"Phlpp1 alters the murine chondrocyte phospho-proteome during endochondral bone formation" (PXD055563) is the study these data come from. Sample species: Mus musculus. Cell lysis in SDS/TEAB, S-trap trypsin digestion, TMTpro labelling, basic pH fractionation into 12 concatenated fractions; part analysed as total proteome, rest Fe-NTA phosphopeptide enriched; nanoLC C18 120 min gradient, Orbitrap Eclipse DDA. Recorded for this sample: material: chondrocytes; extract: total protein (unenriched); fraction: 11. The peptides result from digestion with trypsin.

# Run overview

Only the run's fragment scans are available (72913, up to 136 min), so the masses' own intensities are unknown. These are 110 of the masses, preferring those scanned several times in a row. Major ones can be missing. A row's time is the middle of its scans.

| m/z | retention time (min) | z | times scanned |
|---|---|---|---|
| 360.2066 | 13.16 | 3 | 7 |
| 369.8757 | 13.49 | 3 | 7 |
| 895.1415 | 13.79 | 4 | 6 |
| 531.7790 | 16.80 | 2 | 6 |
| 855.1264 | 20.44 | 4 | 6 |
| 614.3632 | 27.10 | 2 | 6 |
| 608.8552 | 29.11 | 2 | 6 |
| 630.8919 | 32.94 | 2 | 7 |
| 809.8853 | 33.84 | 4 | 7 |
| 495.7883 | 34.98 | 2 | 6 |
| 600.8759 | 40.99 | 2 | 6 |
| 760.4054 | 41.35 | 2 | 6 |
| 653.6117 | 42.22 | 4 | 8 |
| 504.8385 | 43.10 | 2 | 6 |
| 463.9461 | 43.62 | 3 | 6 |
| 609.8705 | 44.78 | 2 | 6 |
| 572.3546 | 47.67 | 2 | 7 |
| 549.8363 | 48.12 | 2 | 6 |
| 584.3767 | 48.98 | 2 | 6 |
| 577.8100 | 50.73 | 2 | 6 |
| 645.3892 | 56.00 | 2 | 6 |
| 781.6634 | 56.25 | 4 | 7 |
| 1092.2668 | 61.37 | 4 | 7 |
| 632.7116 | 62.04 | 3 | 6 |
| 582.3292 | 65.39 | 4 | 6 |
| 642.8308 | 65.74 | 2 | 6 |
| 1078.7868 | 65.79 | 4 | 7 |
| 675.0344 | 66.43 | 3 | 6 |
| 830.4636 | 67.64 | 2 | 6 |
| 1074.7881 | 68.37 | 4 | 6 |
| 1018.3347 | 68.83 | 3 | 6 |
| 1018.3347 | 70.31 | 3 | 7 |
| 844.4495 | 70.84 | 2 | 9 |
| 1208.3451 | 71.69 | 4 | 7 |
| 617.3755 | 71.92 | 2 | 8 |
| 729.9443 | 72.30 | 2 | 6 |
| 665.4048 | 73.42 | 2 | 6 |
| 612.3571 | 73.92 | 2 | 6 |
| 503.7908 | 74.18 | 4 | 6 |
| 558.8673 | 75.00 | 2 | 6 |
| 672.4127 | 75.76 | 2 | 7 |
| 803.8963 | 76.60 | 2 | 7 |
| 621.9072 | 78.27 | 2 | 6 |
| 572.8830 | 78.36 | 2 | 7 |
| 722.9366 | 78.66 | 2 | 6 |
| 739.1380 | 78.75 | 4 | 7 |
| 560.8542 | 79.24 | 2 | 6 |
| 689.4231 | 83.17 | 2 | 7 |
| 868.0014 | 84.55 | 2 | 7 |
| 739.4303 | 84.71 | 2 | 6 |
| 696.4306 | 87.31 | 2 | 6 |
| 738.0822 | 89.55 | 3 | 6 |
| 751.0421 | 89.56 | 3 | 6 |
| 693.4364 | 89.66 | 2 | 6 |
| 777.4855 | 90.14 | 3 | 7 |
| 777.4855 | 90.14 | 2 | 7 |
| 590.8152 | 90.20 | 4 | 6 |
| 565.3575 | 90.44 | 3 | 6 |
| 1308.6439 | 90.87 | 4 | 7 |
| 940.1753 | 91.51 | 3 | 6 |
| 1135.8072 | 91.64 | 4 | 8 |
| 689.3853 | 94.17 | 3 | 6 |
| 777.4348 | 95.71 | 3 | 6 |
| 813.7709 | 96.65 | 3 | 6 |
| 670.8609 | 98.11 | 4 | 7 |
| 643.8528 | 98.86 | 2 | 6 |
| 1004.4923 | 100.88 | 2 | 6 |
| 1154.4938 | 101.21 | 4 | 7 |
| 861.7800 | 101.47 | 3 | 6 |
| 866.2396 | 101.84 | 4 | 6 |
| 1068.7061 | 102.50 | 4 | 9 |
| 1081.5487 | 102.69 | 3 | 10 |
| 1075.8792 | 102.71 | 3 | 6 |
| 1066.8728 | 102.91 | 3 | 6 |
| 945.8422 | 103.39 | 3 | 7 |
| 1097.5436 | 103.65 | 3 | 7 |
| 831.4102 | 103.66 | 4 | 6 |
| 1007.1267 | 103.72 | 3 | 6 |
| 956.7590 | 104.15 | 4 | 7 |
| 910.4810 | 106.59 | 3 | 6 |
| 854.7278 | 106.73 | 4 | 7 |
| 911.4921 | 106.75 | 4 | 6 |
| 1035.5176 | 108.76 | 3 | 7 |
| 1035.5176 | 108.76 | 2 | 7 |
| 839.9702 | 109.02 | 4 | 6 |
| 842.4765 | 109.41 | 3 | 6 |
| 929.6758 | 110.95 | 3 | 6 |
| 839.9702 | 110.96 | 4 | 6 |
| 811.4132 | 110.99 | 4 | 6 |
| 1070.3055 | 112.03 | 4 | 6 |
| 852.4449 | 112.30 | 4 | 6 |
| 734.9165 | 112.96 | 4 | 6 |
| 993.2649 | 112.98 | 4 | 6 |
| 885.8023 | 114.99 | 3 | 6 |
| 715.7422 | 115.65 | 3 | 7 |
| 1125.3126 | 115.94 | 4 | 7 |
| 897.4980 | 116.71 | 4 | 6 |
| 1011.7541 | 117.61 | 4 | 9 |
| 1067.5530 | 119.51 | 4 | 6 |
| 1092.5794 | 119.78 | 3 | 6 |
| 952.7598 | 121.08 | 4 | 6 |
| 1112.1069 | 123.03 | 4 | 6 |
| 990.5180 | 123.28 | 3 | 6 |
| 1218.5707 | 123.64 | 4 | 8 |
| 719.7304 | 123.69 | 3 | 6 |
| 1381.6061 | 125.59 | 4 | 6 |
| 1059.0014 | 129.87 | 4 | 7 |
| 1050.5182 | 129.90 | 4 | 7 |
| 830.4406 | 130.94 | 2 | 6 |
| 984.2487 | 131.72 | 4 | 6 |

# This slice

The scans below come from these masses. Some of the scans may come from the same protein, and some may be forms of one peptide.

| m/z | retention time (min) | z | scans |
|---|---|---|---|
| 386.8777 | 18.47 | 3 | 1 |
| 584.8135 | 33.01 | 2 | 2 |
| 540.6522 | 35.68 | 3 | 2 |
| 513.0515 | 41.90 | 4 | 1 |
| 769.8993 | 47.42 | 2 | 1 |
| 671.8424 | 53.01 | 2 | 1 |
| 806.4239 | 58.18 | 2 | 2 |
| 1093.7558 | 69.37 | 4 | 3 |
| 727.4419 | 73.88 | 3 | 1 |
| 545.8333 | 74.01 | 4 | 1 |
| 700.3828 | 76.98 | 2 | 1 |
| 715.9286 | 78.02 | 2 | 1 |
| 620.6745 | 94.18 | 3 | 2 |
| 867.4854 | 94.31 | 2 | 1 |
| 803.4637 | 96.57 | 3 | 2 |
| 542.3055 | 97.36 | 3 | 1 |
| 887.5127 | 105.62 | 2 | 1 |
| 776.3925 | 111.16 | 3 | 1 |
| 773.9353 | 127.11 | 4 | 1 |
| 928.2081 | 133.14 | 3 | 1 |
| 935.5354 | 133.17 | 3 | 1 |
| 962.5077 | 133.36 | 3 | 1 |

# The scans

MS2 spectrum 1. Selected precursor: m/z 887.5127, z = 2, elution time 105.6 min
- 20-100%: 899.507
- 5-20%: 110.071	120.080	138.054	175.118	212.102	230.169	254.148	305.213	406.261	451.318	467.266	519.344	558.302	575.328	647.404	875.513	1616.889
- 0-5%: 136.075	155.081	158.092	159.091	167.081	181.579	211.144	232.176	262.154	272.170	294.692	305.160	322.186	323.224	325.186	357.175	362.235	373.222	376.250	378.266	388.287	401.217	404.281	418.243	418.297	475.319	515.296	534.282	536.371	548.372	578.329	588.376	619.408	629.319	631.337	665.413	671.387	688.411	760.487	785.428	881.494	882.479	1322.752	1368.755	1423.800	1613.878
Assigned peaks: {"y8": 899.51, "y5-NH3": 558.30, "b5": 875.51, "y5": 575.33, "y1": 175.12, "b1": 406.26, "intact tag": 305.21, "int(PN)": 212.10, "F immonium": 120.08, "int(PGV)": 254.15, "b2": 519.34, "b3": 647.40, "y2-NH3": 305.16, "int(PG)": 155.08, "y8-NH3": 882.48, "y6": 688.41, "int(PNI)": 325.19, "int(PGVF)": 401.22, "y1-NH3": 158.09, "b4": 760.49, "y2": 322.19, "a3": 619.41, "y7-NH3": 785.43, "int(IP)": 211.14, "int(QLD)": 357.18, "y12": 1368.76, "y6-NH3": 671.39, "a1": 378.27, "int(PNIPGV)": 578.33}
Suggested sequence: [TMTpro]-TLQLDPNIPGVFR - firm
From: V-type proton ATPase 116 kDa subunit a 2 (Atp6v0a2, P15920)

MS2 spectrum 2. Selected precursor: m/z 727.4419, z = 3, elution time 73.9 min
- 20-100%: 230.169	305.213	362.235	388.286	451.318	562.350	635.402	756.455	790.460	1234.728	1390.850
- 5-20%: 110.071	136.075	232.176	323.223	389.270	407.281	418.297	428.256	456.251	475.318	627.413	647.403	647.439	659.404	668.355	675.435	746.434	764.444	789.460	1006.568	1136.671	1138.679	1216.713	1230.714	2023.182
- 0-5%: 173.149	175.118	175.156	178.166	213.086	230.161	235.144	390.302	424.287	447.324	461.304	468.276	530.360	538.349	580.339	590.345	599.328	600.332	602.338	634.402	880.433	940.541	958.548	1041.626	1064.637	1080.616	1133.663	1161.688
Assigned peaks: {"b5": 790.46, "y7": 1390.85, "y3": 635.40, "intact tag": 305.21, "int(PPK[TMTpro]E)": 756.46, "y1": 451.32, "b3": 562.35, "b1": 362.24, "b2": 475.32, "int(PPK[TMTpro])": 627.41, "b4": 675.44, "y6²⁺": 647.40, "int(PK[TMTpro]E)": 659.40, "y4": 764.44, "y4-H2O": 746.43, "a4": 647.44, "a2": 447.32, "y2": 538.35, "int(PPK[TMTpro]EPS)": 940.54}
Suggested sequence: [TMTpro]-GLSLDPPK[TMTpro]EPSK[TMTpro] - firm
From: Multivesicular body subunit 12A (Mvb12a, Q78HU3)

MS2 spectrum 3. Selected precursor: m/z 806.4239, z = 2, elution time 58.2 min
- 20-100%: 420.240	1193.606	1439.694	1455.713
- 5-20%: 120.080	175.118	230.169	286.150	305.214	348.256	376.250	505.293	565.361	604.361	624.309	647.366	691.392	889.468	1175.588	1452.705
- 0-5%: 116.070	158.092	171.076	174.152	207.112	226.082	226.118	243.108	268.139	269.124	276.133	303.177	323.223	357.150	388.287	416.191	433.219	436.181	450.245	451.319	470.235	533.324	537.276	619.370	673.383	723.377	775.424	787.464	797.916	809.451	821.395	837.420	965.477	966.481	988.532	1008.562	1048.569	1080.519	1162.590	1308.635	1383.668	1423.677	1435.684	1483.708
Assigned peaks: {"b1": 420.24, "y1": 175.12, "intact tag": 305.21, "b3": 647.37, "b5": 889.47, "y5": 624.31, "y2-NH3": 286.15, "F immonium": 120.08, "y7": 837.42, "b8": 1162.59, "y4": 537.28, "y6": 723.38, "b4": 775.42, "b2": 533.32, "y2": 303.18, "y3": 450.25, "int(NQN)": 357.15, "int(LNQN)": 470.24, "y1-NH3": 158.09, "y8": 965.48, "b6": 988.53, "precursor-NH3²⁺": 797.92, "a3": 619.37, "y3-NH3": 433.22}
Suggested sequence: [TMTpro]-DLNQNVSSFQR - firm
From: V-type proton ATPase 116 kDa subunit a 2 (Atp6v0a2, P15920)

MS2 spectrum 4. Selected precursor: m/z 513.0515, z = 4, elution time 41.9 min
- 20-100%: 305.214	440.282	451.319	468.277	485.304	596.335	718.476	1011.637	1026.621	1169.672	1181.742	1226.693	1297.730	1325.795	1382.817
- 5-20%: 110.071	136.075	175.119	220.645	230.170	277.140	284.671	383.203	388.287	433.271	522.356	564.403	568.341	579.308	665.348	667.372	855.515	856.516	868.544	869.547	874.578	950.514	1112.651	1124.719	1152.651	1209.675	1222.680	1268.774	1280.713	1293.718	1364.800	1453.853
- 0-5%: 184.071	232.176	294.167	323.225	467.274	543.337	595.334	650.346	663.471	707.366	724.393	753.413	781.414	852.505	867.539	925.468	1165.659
Assigned peaks: {"b1": 468.28, "b2": 596.34, "y6": 1011.64, "y11": 1382.82, "intact tag": 305.21, "a1": 440.28, "y1": 451.32, "y8": 1181.74, "y4": 718.48, "y10": 1325.80, "y12": 1453.85, "y2": 522.36, "Y immonium": 136.08, "H immonium": 110.07, "y9": 1268.77, "y5": 874.58, "a2": 568.34, "b3": 667.37, "y7": 1124.72, "b2-NH3": 579.31, "y11-H2O": 1364.80, "int(HR)": 294.17, "b4": 724.39, "b5": 781.41, "b7": 925.47, "b3-NH3": 650.35, "b4-NH3": 707.37}
Suggested sequence: [TMTpro]-YQAGGSGIHRPVAK[TMTpro] - firm
From: RRP12-like protein (Rrp12, Q6P5B0)

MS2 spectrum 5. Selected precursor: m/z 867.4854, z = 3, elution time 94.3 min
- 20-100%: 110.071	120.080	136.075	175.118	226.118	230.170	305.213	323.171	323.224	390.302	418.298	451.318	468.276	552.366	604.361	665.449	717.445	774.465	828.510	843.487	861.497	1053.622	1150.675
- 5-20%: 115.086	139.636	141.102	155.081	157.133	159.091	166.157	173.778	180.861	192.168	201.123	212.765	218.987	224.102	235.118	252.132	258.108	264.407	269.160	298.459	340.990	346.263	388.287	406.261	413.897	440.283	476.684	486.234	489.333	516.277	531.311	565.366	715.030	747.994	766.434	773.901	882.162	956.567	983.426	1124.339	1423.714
Assigned peaks: {"y1": 451.32, "b3": 604.36, "y2": 552.37, "b6-H2O": 843.49, "y7": 1150.68, "b6": 861.50, "intact tag": 305.21, "b1": 418.30, "int(PQ)": 226.12, "y6": 1053.62, "b4": 717.45, "y3": 665.45, "b5": 774.47, "int(PPQ)": 323.17, "y4": 828.51, "Y immonium": 136.08, "a1": 390.30, "int(PPQY)": 486.23, "int(VT)": 201.12, "b2": 489.33, "y5": 956.57, "int(GP)": 155.08, "int(GPP)": 252.13}
Suggested sequence: [TMTpro]-IADIGSVTSSASGPPQYITK[TMTpro] - firm
From: RRP12-like protein (Rrp12, Q6P5B0)

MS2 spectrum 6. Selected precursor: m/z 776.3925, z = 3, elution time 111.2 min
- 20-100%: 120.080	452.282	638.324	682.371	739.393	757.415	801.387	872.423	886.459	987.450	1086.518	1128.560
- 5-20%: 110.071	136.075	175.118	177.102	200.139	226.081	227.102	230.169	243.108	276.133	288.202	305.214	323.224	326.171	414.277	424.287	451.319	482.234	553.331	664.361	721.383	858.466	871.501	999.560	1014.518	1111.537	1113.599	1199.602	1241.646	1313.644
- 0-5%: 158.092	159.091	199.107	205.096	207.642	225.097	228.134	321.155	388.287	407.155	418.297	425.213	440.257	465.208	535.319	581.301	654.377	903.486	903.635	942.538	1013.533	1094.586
Assigned peaks: {"b4": 739.39, "y10": 1086.52, "y9": 987.45, "y8": 872.42, "F immonium": 120.08, "b5": 886.46, "b7": 1128.56, "b3": 682.37, "y6": 638.32, "b1": 452.28, "y7": 801.39, "b6": 1014.52, "a5": 858.47, "b2": 553.33, "Y immonium": 136.08, "y1": 175.12, "intact tag": 305.21, "y4": 482.23, "b3-H2O": 664.36, "int(QN)": 243.11, "int(GF-CO)": 177.10, "y12": 1313.64, "y11": 1199.60, "b8": 1241.65, "b4-H2O": 721.38, "a1": 424.29, "int(FQ)": 276.13, "int(NI-CO)": 200.14, "b7-NH3": 1111.54, "y4-NH3": 465.21, "int(DAYG)": 407.16, "y2-NH3": 321.16, "b2-H2O": 535.32, "y3": 425.21, "a3": 654.38, "y1-NH3": 158.09, "int(GF)": 205.10, "y5": 581.30, "int(NI)": 228.13}
Suggested sequence: [TMTpro]-FTEGFQNIVDAYGVGSYR - firm
From: V-type proton ATPase 116 kDa subunit a 2 (Atp6v0a2, P15920)

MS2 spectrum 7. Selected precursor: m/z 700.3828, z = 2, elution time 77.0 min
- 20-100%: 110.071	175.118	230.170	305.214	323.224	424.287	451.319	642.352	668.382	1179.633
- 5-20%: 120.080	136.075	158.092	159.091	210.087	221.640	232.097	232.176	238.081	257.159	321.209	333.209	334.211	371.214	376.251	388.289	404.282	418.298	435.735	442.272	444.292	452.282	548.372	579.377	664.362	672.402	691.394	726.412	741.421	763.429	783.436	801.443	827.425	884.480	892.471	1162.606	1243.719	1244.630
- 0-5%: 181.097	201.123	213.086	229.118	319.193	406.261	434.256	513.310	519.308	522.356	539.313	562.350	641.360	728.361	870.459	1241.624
Assigned peaks: {"y1": 175.12, "intact tag": 305.21, "precursor-CH4SO²⁺": 668.38, "a1": 424.29, "F immonium": 120.08, "y4": 444.29, "y6": 672.40, "b5-CH4SO": 892.47, "b1": 452.28, "y2-NH3": 257.16, "y8-CH4SO": 884.48, "b3-CH4SO": 664.36, "y1-NH3": 158.09, "y7-H2O": 783.44, "b4-CH4SO": 763.43, "b4": 827.43, "y7": 801.44, "b3": 728.36}
Suggested sequence: [TMTpro]-FM[Oxidation]EVEVAVR - firm
From: Exportin-T (Xpot, Q9CRT8)

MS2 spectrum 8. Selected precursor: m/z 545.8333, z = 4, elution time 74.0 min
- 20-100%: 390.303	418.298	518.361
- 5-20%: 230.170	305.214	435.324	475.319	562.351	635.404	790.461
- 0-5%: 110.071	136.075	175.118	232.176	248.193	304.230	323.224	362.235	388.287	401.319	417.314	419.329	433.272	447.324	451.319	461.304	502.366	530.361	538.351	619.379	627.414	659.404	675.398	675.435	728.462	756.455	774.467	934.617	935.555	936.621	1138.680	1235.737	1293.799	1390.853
Same neutral mass as scan 2, at another charge and at about the same time. Recurring here: that scan's b2, b3, b4, b5, y1, y2, y3 and y7.
Assigned peaks: {"intact tag": 305.21, "b2": 475.32, "b5": 790.46, "b3": 562.35, "y3": 635.40, "y1": 451.32, "y7": 1390.85, "y2": 538.35, "y6": 1293.80, "b1": 362.24, "b4": 675.44, "a2": 447.32}
Suggested sequence: [TMTpro]-GLSLDPPK[TMTpro]EPSK[TMTpro] - firm
From: Multivesicular body subunit 12A (Mvb12a, Q78HU3)

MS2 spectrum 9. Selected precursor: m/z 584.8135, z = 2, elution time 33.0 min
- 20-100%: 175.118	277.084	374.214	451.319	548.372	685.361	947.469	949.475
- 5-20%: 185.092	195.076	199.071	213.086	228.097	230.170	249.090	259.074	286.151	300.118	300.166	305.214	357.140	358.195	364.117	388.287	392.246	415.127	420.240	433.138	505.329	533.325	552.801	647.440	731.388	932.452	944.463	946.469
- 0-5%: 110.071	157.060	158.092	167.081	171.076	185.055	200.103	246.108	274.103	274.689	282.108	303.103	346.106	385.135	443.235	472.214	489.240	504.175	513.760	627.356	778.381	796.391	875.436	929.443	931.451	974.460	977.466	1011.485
Assigned peaks: {"y2": 548.37, "b2": 277.08, "y1": 451.32, "a2": 249.09, "intact tag": 305.21, "b2-H2O": 259.07, "b3": 364.12, "b2-CH4SO": 213.09, "int(SSA-H2O)": 228.10, "b3-CH4SO": 300.12, "b4-H2O": 433.14, "y3": 647.44, "b3-H2O": 346.11, "b5-H2O": 504.18, "int(SSA)": 246.11}
Suggested sequence: M[Oxidation]ESSAVPK[TMTpro] - firm
From: Splicing factor 3B subunit 2 (Sf3b2, Q3UJB0)

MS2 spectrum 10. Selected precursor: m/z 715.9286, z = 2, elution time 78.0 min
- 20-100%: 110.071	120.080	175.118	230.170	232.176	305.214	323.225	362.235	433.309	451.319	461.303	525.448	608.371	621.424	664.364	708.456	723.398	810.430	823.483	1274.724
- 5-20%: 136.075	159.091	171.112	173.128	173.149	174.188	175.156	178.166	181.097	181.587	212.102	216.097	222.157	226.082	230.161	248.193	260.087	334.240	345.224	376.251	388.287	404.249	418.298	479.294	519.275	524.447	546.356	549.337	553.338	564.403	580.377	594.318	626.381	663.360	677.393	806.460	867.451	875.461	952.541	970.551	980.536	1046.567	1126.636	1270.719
Assigned peaks: {"y4": 708.46, "y1": 451.32, "b1": 362.24, "b4": 723.40, "b2": 461.30, "intact tag": 305.21, "a2": 433.31, "y5": 823.48, "b3": 608.37, "y3": 621.42, "b5": 810.43, "F immonium": 120.08, "y6": 970.55, "y2": 564.40, "a3": 580.38, "b7": 980.54, "b6": 867.45, "y6-H2O": 952.54, "int(N[Deamidated]SG)": 260.09, "a1": 334.24, "y5-NH3": 806.46, "int(GL)": 171.11}
Suggested sequence: [TMTpro]-GVFN[Deamidated]SGLK[TMTpro] - firm
From: Succinate--CoA ligase [GDP-forming] subunit beta, mitochondrial (Suclg2, Q9Z2I8)

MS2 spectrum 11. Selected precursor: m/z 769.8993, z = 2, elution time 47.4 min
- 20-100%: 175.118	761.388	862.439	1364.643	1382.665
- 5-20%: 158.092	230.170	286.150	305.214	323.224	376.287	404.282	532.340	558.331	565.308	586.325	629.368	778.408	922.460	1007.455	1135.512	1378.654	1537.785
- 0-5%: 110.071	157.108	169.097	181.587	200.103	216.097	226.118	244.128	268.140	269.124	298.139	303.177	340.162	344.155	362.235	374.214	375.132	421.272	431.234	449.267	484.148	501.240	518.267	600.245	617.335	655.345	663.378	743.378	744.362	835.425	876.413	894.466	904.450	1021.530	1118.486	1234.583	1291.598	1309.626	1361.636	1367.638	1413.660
Assigned peaks: {"y8": 761.39, "y1": 175.12, "b1": 404.28, "intact tag": 305.21, "a1": 376.29, "y11": 1135.51, "b2": 532.34, "y2-NH3": 286.15, "y10": 1007.46, "b4": 778.41, "y1-NH3": 158.09, "b6": 922.46, "b6-H2O": 904.45, "y5": 518.27, "y8-H2O": 743.38, "y11-NH3": 1118.49, "y4": 431.23, "b3": 663.38, "y6": 617.34, "y2": 303.18, "int(GSV-H2O)": 226.12, "y5-NH3": 501.24, "int(SGAQ)": 344.16, "int(SGA)": 216.10, "y8-NH3": 744.36, "int(QMD)": 375.13, "a6": 894.47, "y9": 876.41, "b5": 835.43, "int(AQ)": 200.10, "y3": 374.21, "b7": 1021.53, "y1-H2O": 157.11, "int(GSV)": 244.13}
Suggested sequence: [TMTpro]-VQMDGSVSGAQR - firm
From: Liprin-alpha 1 (Ppfia1, B8QI33)

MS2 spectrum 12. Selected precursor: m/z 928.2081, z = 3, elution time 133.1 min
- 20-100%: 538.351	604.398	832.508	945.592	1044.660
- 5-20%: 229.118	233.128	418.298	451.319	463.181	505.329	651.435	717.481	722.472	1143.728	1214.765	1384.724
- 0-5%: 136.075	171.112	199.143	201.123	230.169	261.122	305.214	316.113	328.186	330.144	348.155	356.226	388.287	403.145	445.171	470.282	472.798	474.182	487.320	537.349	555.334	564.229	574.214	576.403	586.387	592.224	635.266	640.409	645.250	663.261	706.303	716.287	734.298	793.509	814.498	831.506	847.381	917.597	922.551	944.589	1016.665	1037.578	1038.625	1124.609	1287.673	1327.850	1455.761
Assigned peaks: {"b5": 832.51, "b6": 945.59, "b7": 1044.66, "y2": 538.35, "b3": 604.40, "b8": 1143.73, "b4": 717.48, "y3": 651.44, "y10": 1384.72, "y1": 451.32, "b9": 1214.77, "y4": 722.47, "int(PYSD)": 463.18, "b2": 505.33, "int(PY-CO)": 233.13, "b1": 418.30, "int(LD)": 229.12, "y5": 793.51, "int(PYSDEA)": 663.26, "int(PYSDE)": 592.22, "int(PY)": 261.12, "int(PYS)": 348.16, "y8": 1124.61, "a6": 917.60, "intact tag": 305.21, "y6": 922.55, "b3-H2O": 586.39, "Y immonium": 136.08, "y7": 1037.58, "int(VLD)": 328.19, "a7": 1016.67, "b2-H2O": 487.32, "b10": 1327.85, "int(SDEA)": 403.15, "a3": 576.40, "y11": 1455.76, "b5-H2O": 814.50, "int(VV)": 199.14, "int(DEA)": 316.11, "int(IS)": 201.12, "int(VA)": 171.11, "y9": 1287.67, "int(PYS-H2O)": 330.14}
Suggested sequence: [TMTpro]-LSVLDLVVALAPYSDEAAISK[TMTpro] - firm
From: RRP12-like protein (Rrp12, Q6P5B0)

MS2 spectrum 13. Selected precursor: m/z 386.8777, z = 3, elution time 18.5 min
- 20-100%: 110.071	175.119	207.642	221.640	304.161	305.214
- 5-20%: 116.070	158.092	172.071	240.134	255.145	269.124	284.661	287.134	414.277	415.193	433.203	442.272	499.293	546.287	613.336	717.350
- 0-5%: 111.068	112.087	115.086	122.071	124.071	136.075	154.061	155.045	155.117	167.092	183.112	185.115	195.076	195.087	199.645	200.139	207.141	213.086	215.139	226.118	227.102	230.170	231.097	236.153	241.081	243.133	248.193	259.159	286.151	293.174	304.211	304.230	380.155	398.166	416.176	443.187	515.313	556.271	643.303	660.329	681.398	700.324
Assigned peaks: {"H immonium": 110.07, "b1²⁺": 221.64, "y1": 175.12, "intact tag": 305.21, "y2": 304.16, "y1-NH3": 158.09, "y6": 717.35, "y3": 433.20, "b2": 499.29, "int(GN)": 172.07, "b3": 613.34, "a1": 414.28, "b1": 442.27, "y2-NH3": 287.13, "y3-H2O": 415.19, "y4": 546.29, "R-NH3 immonium": 112.09, "y5": 660.33, "y2-H2O": 286.15, "y5-NH3": 643.30, "int(IE)": 243.13, "y6-NH3": 700.32, "int(IE-CO)": 215.14, "y3-NH3": 416.18}
Suggested sequence: [TMTpro]-HGNIEER - firm
From: Liprin-alpha 1 (Ppfia1, B8QI33)

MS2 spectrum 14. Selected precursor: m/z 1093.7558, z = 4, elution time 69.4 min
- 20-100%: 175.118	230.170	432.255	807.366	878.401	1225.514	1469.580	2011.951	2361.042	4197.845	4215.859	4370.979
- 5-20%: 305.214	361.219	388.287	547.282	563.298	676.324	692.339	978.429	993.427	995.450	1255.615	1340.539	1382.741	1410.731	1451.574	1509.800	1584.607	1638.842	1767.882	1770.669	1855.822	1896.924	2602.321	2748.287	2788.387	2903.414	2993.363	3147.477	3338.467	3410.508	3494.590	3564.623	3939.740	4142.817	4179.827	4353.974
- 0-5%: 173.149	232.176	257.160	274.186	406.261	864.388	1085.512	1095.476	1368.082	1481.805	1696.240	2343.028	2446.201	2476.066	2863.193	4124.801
Assigned peaks: {"y4": 432.26, "y8": 878.40, "b4": 807.37, "y11": 1225.51, "b30": 4197.85, "y19": 2361.04, "y13": 1469.58, "b12": 2011.95, "y1": 175.12, "b7": 1410.73, "y5": 547.28, "b20": 3147.48, "b23": 3494.59, "y12": 1340.54, "y9": 993.43, "y16": 1770.67, "intact tag": 305.21, "b8": 1509.80, "y14": 1584.61, "b18": 2903.41, "b6": 978.43, "y6": 676.32, "b2": 563.30, "b11": 1896.92, "b9": 1638.84, "b10": 1767.88, "y3": 361.22, "b15": 2602.32, "b3": 692.34, "b17": 2788.39, "y13-H2O": 1451.57, "a7": 1382.74, "a8": 1481.81, "y20": 2476.07, "y23": 2863.19, "b14²⁺": 1085.51, "y2": 274.19, "b5": 864.39, "y2-NH3": 257.16, "y19-H2O": 2343.03, "a1": 406.26}
Suggested sequence: [TMTpro]-EEEDGNK[TMTpro]VEEEDGTK[TMTpro]GEDEDMTDAMEDASVR - firm
From: RRP12-like protein (Rrp12, Q6P5B0)

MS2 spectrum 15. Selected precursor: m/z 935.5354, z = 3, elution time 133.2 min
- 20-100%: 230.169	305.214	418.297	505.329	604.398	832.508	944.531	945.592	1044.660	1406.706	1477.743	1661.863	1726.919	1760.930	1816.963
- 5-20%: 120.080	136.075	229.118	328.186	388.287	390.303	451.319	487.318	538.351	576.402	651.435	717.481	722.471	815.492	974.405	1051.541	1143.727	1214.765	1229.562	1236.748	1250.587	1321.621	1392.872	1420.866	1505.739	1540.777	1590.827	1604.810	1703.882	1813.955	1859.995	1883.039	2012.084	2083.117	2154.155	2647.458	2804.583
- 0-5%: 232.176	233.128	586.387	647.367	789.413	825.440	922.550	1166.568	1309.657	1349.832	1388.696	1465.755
Relative to scan 12, the neutral mass is about 21.98 Da heavier. Recurring here: scan 12's b7, b8, b9, y1, y2, y3, y4 and y6. Moved by the same mass: that scan's y9 to 1309.66, y10 to 1406.71, y11 to 1477.74.
Assigned peaks: {"b5": 832.51, "y10": 1406.71, "b6": 945.59, "y11": 1477.74, "b1": 418.30, "b3": 604.40, "y13": 1661.86, "b7": 1044.66, "b2": 505.33, "y14": 1760.93, "intact tag": 305.21, "y12": 1590.83, "y1": 451.32, "precursor": 2804.58, "y2": 538.35, "a1": 390.30, "b4": 717.48, "y15": 1860.00, "b16": 2012.08, "b17": 2083.12, "int(LD)": 229.12, "b18": 2154.16, "b15": 1883.04, "y3": 651.44, "b8": 1143.73, "y4": 722.47, "int(VLD)": 328.19, "b2-H2O": 487.32, "Y immonium": 136.08, "b9": 1214.77, "a3": 576.40, "y10-H2O": 1388.70, "y9": 1309.66, "y6": 922.55, "b3-H2O": 586.39}
Suggested sequence: [TMTpro]-LSVLDLVVALAPYSDEAAISK[TMTpro] + a sodium ion in place of a proton (+21.982 Da) (site open) - good
From: RRP12-like protein (Rrp12, Q6P5B0)

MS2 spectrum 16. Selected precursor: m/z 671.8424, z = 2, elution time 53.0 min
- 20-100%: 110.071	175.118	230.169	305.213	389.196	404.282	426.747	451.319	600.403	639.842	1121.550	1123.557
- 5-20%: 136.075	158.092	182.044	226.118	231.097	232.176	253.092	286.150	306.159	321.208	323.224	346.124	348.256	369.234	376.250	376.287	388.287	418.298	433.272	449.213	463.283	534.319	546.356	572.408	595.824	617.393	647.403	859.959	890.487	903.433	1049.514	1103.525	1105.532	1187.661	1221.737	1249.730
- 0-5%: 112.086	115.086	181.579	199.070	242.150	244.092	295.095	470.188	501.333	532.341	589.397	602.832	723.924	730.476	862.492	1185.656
Assigned peaks: {"y3-CH4SO": 389.20, "y1": 175.12, "precursor-CH4SO²⁺": 639.84, "intact tag": 305.21, "b3": 534.32, "b1": 376.25, "b4": 647.40, "a1": 348.26, "y2": 306.16, "y1-NH3": 158.09, "b6": 890.49, "b2": 463.28, "y8-CH4SO": 903.43, "R-NH3 immonium": 112.09, "a6": 862.49}
Suggested sequence: [TMTpro]-ASALQDM[Oxidation]MR - good / [TMTpro]-ASALQDMM[Oxidation]R - speculative
From: Exportin-T (Xpot, Q9CRT8)

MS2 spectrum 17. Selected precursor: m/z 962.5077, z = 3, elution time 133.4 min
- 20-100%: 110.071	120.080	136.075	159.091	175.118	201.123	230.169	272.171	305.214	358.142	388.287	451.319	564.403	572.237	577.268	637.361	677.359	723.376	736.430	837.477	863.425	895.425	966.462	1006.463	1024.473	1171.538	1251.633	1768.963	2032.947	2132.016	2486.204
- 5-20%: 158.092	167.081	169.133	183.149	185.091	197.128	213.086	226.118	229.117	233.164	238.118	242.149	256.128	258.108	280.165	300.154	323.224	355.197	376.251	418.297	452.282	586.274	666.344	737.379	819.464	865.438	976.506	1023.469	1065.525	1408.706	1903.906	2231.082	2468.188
Assigned peaks: {"b5": 837.48, "F immonium": 120.08, "y2": 272.17, "y1": 175.12, "Y immonium": 136.08, "intact tag": 305.21, "int(PMEVD)": 572.24, "b4": 736.43, "y5": 677.36, "b3": 637.36, "y10": 1251.63, "int(PME)": 358.14, "y7": 863.43, "b5-H2O": 819.46, "int(LAD)": 300.15, "y8": 976.51, "y1-NH3": 158.09, "b1": 452.28, "b10": 1408.71}
Suggested sequence: [TMTpro]-FGQVTPMEVDILFQLADLYEPR - firm
From: Electrogenic aspartate/glutamate antiporter SLC25A13, mitochondrial (Slc25a13, Q9QXX4)

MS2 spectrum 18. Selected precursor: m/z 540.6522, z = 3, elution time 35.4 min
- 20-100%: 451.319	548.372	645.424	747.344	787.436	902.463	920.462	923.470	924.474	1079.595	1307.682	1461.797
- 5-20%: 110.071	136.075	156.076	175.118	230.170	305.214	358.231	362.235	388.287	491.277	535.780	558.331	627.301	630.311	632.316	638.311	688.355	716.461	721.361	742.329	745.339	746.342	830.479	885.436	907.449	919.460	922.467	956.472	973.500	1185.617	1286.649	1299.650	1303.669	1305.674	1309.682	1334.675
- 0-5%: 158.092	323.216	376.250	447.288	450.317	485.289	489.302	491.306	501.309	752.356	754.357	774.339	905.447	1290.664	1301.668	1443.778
Assigned peaks: {"b6": 902.46, "y2": 548.37, "b5": 787.44, "y3": 645.42, "y1": 451.32, "b7": 973.50, "intact tag": 305.21, "y4": 716.46, "b6-NH3": 885.44, "b3-NH3": 558.33, "b8²⁺": 535.78, "b1": 362.24, "b7-NH3": 956.47, "y3²⁺": 323.22, "b2-NH3": 501.31}
Suggested sequence: [TMTpro]-GRGPDDAPPK[TMTpro] with an M+2 precursor - good
From: A-kinase anchoring protein 17A (Akap17a, A0AAA9WW07)

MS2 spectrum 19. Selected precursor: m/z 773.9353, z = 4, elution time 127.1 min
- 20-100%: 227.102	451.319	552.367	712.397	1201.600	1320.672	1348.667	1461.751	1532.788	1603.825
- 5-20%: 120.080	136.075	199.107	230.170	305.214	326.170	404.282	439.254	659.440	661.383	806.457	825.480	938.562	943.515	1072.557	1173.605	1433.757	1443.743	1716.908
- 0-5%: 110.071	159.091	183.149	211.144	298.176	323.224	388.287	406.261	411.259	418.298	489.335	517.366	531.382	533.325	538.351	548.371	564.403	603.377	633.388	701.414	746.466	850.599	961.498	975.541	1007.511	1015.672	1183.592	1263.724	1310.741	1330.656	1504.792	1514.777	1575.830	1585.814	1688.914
Assigned peaks: {"b11": 1532.79, "b9": 1348.67, "b12": 1603.83, "b8": 1201.60, "b10": 1461.75, "y1": 451.32, "y3": 712.40, "int(PE)": 227.10, "a9": 1320.67, "y2": 552.37, "int(PEV)": 326.17, "b7": 1072.56, "b13": 1716.91, "y4": 825.48, "a10": 1433.76, "b6": 943.52, "b5": 806.46, "int(PE-CO)": 199.11, "F immonium": 120.08, "intact tag": 305.21, "a8": 1173.61, "int(IPEV)": 439.25, "b10-H2O": 1443.74, "y5": 938.56, "b9-H2O": 1330.66, "b11-H2O": 1514.78, "a12": 1575.83, "H immonium": 110.07, "int(IP-CO)": 183.15, "a11": 1504.79, "b8-H2O": 1183.59, "a13": 1688.91, "y8": 1263.72, "b12-H2O": 1585.81, "int(IP)": 211.14, "b1": 406.26}
Suggested sequence: [TMTpro]-TLSAEHEEFIAALIPEVILC[Carbamidomethyl]TK[TMTpro] - firm
From: RRP12-like protein (Rrp12, Q6P5B0)

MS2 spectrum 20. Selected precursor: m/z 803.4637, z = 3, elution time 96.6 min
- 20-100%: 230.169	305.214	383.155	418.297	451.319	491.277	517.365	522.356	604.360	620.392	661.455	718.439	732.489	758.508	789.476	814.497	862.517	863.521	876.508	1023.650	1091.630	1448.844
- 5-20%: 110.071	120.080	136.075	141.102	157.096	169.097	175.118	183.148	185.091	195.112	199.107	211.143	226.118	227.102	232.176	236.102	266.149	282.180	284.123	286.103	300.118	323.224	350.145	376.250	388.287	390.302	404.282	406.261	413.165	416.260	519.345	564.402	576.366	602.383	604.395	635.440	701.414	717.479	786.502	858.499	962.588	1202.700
Assigned peaks: {"y1": 451.32, "y4": 758.51, "b2": 491.28, "b3": 604.36, "b5": 814.50, "y3": 661.46, "intact tag": 305.21, "y7": 1023.65, "b4": 701.41, "y2": 564.40, "int(PEG)": 284.12, "int(PPA)": 266.15, "a5": 786.50, "int(PEGE)": 413.17, "b1": 376.25, "a3": 576.37}
Suggested sequence: [TMTpro]-ADIPLPEGEASPPAPPLK[TMTpro] with an M+1 precursor - firm
From: V-type proton ATPase 116 kDa subunit a 2 (Atp6v0a2, P15920)

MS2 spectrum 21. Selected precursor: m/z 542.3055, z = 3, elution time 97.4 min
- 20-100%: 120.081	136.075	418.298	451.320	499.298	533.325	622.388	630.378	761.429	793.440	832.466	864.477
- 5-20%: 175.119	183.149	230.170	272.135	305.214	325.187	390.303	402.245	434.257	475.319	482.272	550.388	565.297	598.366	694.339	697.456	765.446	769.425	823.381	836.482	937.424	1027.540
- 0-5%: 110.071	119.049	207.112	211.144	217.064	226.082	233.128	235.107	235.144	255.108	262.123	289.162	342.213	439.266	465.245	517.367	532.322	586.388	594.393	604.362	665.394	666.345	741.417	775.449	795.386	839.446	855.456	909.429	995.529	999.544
Assigned peaks: {"y4": 499.30, "b2": 533.33, "Y immonium": 136.08, "b3": 630.38, "b5": 864.48, "y6": 761.43, "y7": 832.47, "b4": 793.44, "b1": 418.30, "y5": 598.37, "y4-NH3": 482.27, "y1": 175.12, "a4": 765.45, "intact tag": 305.21, "y2-NH3": 272.14, "a1": 390.30, "y3": 402.25, "int(PL-CO)": 183.15, "a5": 836.48, "b6": 1027.54, "int(PLN)": 325.19, "int(PL)": 211.14, "int(YA-CO)": 207.11, "y2": 289.16, "int(YA)": 235.11, "y8": 995.53, "a6": 999.54}
Suggested sequence: [TMTpro]-LDPYAYVPLNR - firm
From: RRP12-like protein (Rrp12, Q6P5B0)

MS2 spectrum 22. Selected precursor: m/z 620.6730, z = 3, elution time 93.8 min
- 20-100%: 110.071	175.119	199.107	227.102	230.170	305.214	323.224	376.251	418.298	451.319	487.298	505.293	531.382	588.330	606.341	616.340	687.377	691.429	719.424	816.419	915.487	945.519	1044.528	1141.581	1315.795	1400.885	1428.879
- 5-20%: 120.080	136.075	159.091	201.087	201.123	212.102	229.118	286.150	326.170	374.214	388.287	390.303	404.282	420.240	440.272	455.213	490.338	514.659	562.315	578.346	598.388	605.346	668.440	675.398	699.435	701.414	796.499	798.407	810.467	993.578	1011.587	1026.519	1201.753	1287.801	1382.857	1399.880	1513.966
Assigned peaks: {"b3": 606.34, "b4": 719.42, "y7": 816.42, "y8": 915.49, "y6": 687.38, "int(PE)": 227.10, "y10": 1141.58, "b2": 505.29, "b3-H2O": 588.33, "y9": 1044.53, "y4": 487.30, "int(PE-CO)": 199.11, "intact tag": 305.21, "b6": 945.52, "y1": 175.12, "y5": 616.34, "b1": 376.25, "a4": 691.43, "b4-H2O": 701.41, "y3": 374.21, "int(PEV)": 326.17, "a3": 578.35, "y9-H2O": 1026.52, "y7-H2O": 798.41, "int(PEVE)": 455.21, "y2-NH3": 286.15, "int(EV)": 229.12, "int(EV-CO)": 201.12, "int(EA)": 201.09}
Suggested sequence: [TMTpro]-AETLPEVEAELAQR - firm
From: Liprin-alpha 1 (Ppfia1, B8QI33)

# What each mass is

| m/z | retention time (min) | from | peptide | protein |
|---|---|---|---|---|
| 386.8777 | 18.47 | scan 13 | [TMTpro]-HGNIEER | Ppfia1 |
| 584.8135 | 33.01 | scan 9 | M[Oxidation]ESSAVPK[TMTpro] | Sf3b2 |
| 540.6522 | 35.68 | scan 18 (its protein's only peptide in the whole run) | [TMTpro]-GRGPDDAPPK[TMTpro] with an M+2 precursor | Akap17a (rests on one peptide) |
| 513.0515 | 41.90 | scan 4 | [TMTpro]-YQAGGSGIHRPVAK[TMTpro] | Rrp12 |
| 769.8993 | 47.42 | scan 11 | [TMTpro]-VQMDGSVSGAQR | Ppfia1 |
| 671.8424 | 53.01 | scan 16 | [TMTpro]-ASALQDM[Oxidation]MR (site uncertain) | Xpot |
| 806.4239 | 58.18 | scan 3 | [TMTpro]-DLNQNVSSFQR | Atp6v0a2 |
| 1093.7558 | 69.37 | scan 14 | [TMTpro]-EEEDGNK[TMTpro]VEEEDGTK[TMTpro]GEDEDMTDAMEDASVR | Rrp12 |
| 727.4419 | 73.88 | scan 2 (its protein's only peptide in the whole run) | [TMTpro]-GLSLDPPK[TMTpro]EPSK[TMTpro] | Mvb12a (rests on one peptide) |
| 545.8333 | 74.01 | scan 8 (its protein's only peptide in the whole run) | [TMTpro]-GLSLDPPK[TMTpro]EPSK[TMTpro] | Mvb12a (rests on one peptide) |
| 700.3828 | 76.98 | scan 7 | [TMTpro]-FM[Oxidation]EVEVAVR | Xpot |
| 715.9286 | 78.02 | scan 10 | [TMTpro]-GVFN[Deamidated]SGLK[TMTpro] | Suclg2 |
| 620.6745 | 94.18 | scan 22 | [TMTpro]-AETLPEVEAELAQR | Ppfia1 |
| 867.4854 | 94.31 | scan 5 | [TMTpro]-IADIGSVTSSASGPPQYITK[TMTpro] | Rrp12 |
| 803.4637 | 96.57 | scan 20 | [TMTpro]-ADIPLPEGEASPPAPPLK[TMTpro] with an M+1 precursor | Atp6v0a2 |
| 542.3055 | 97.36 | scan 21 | [TMTpro]-LDPYAYVPLNR | Rrp12 |
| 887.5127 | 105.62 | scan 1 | [TMTpro]-TLQLDPNIPGVFR | Atp6v0a2 |
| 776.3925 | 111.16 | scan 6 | [TMTpro]-FTEGFQNIVDAYGVGSYR | Atp6v0a2 |
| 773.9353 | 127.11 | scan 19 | [TMTpro]-TLSAEHEEFIAALIPEVILC[Carbamidomethyl]TK[TMTpro] | Rrp12 |
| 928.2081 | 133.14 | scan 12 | [TMTpro]-LSVLDLVVALAPYSDEAAISK[TMTpro] | Rrp12 |
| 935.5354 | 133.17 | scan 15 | [TMTpro]-LSVLDLVVALAPYSDEAAISK[TMTpro] with a sodium ion in place of a proton (+21.982 Da); the site is not settled | Rrp12 |
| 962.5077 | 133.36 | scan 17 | [TMTpro]-FGQVTPMEVDILFQLADLYEPR | Slc25a13 |

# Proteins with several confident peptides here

- Scans 1, 3, 6 and 20: 4 peptides of V-type proton ATPase 116 kDa subunit a 2 (Atp6v0a2, P15920). These scans cover residues 39-49, 75-92, 375-392 and 514-526 of its 856 residues.
- Scans 4, 5, 12, 14, 15, 19 and 21: 6 peptides of RRP12-like protein (Rrp12, Q6P5B0). These scans cover residues 452-471, 752-772, 847-868, 1157-1187, 1209-1222 and 1245-1255 of its 1295 residues.
- Scans 7 and 16: 2 peptides of Exportin-T (Xpot, Q9CRT8). These scans cover residues 444-452 and 476-484 of its 963 residues.
- Scans 11, 13 and 22: 3 peptides of Liprin-alpha 1 (Ppfia1, B8QI33). These scans cover residues 384-397, 433-439 and 1245-1256 of its 1267 residues.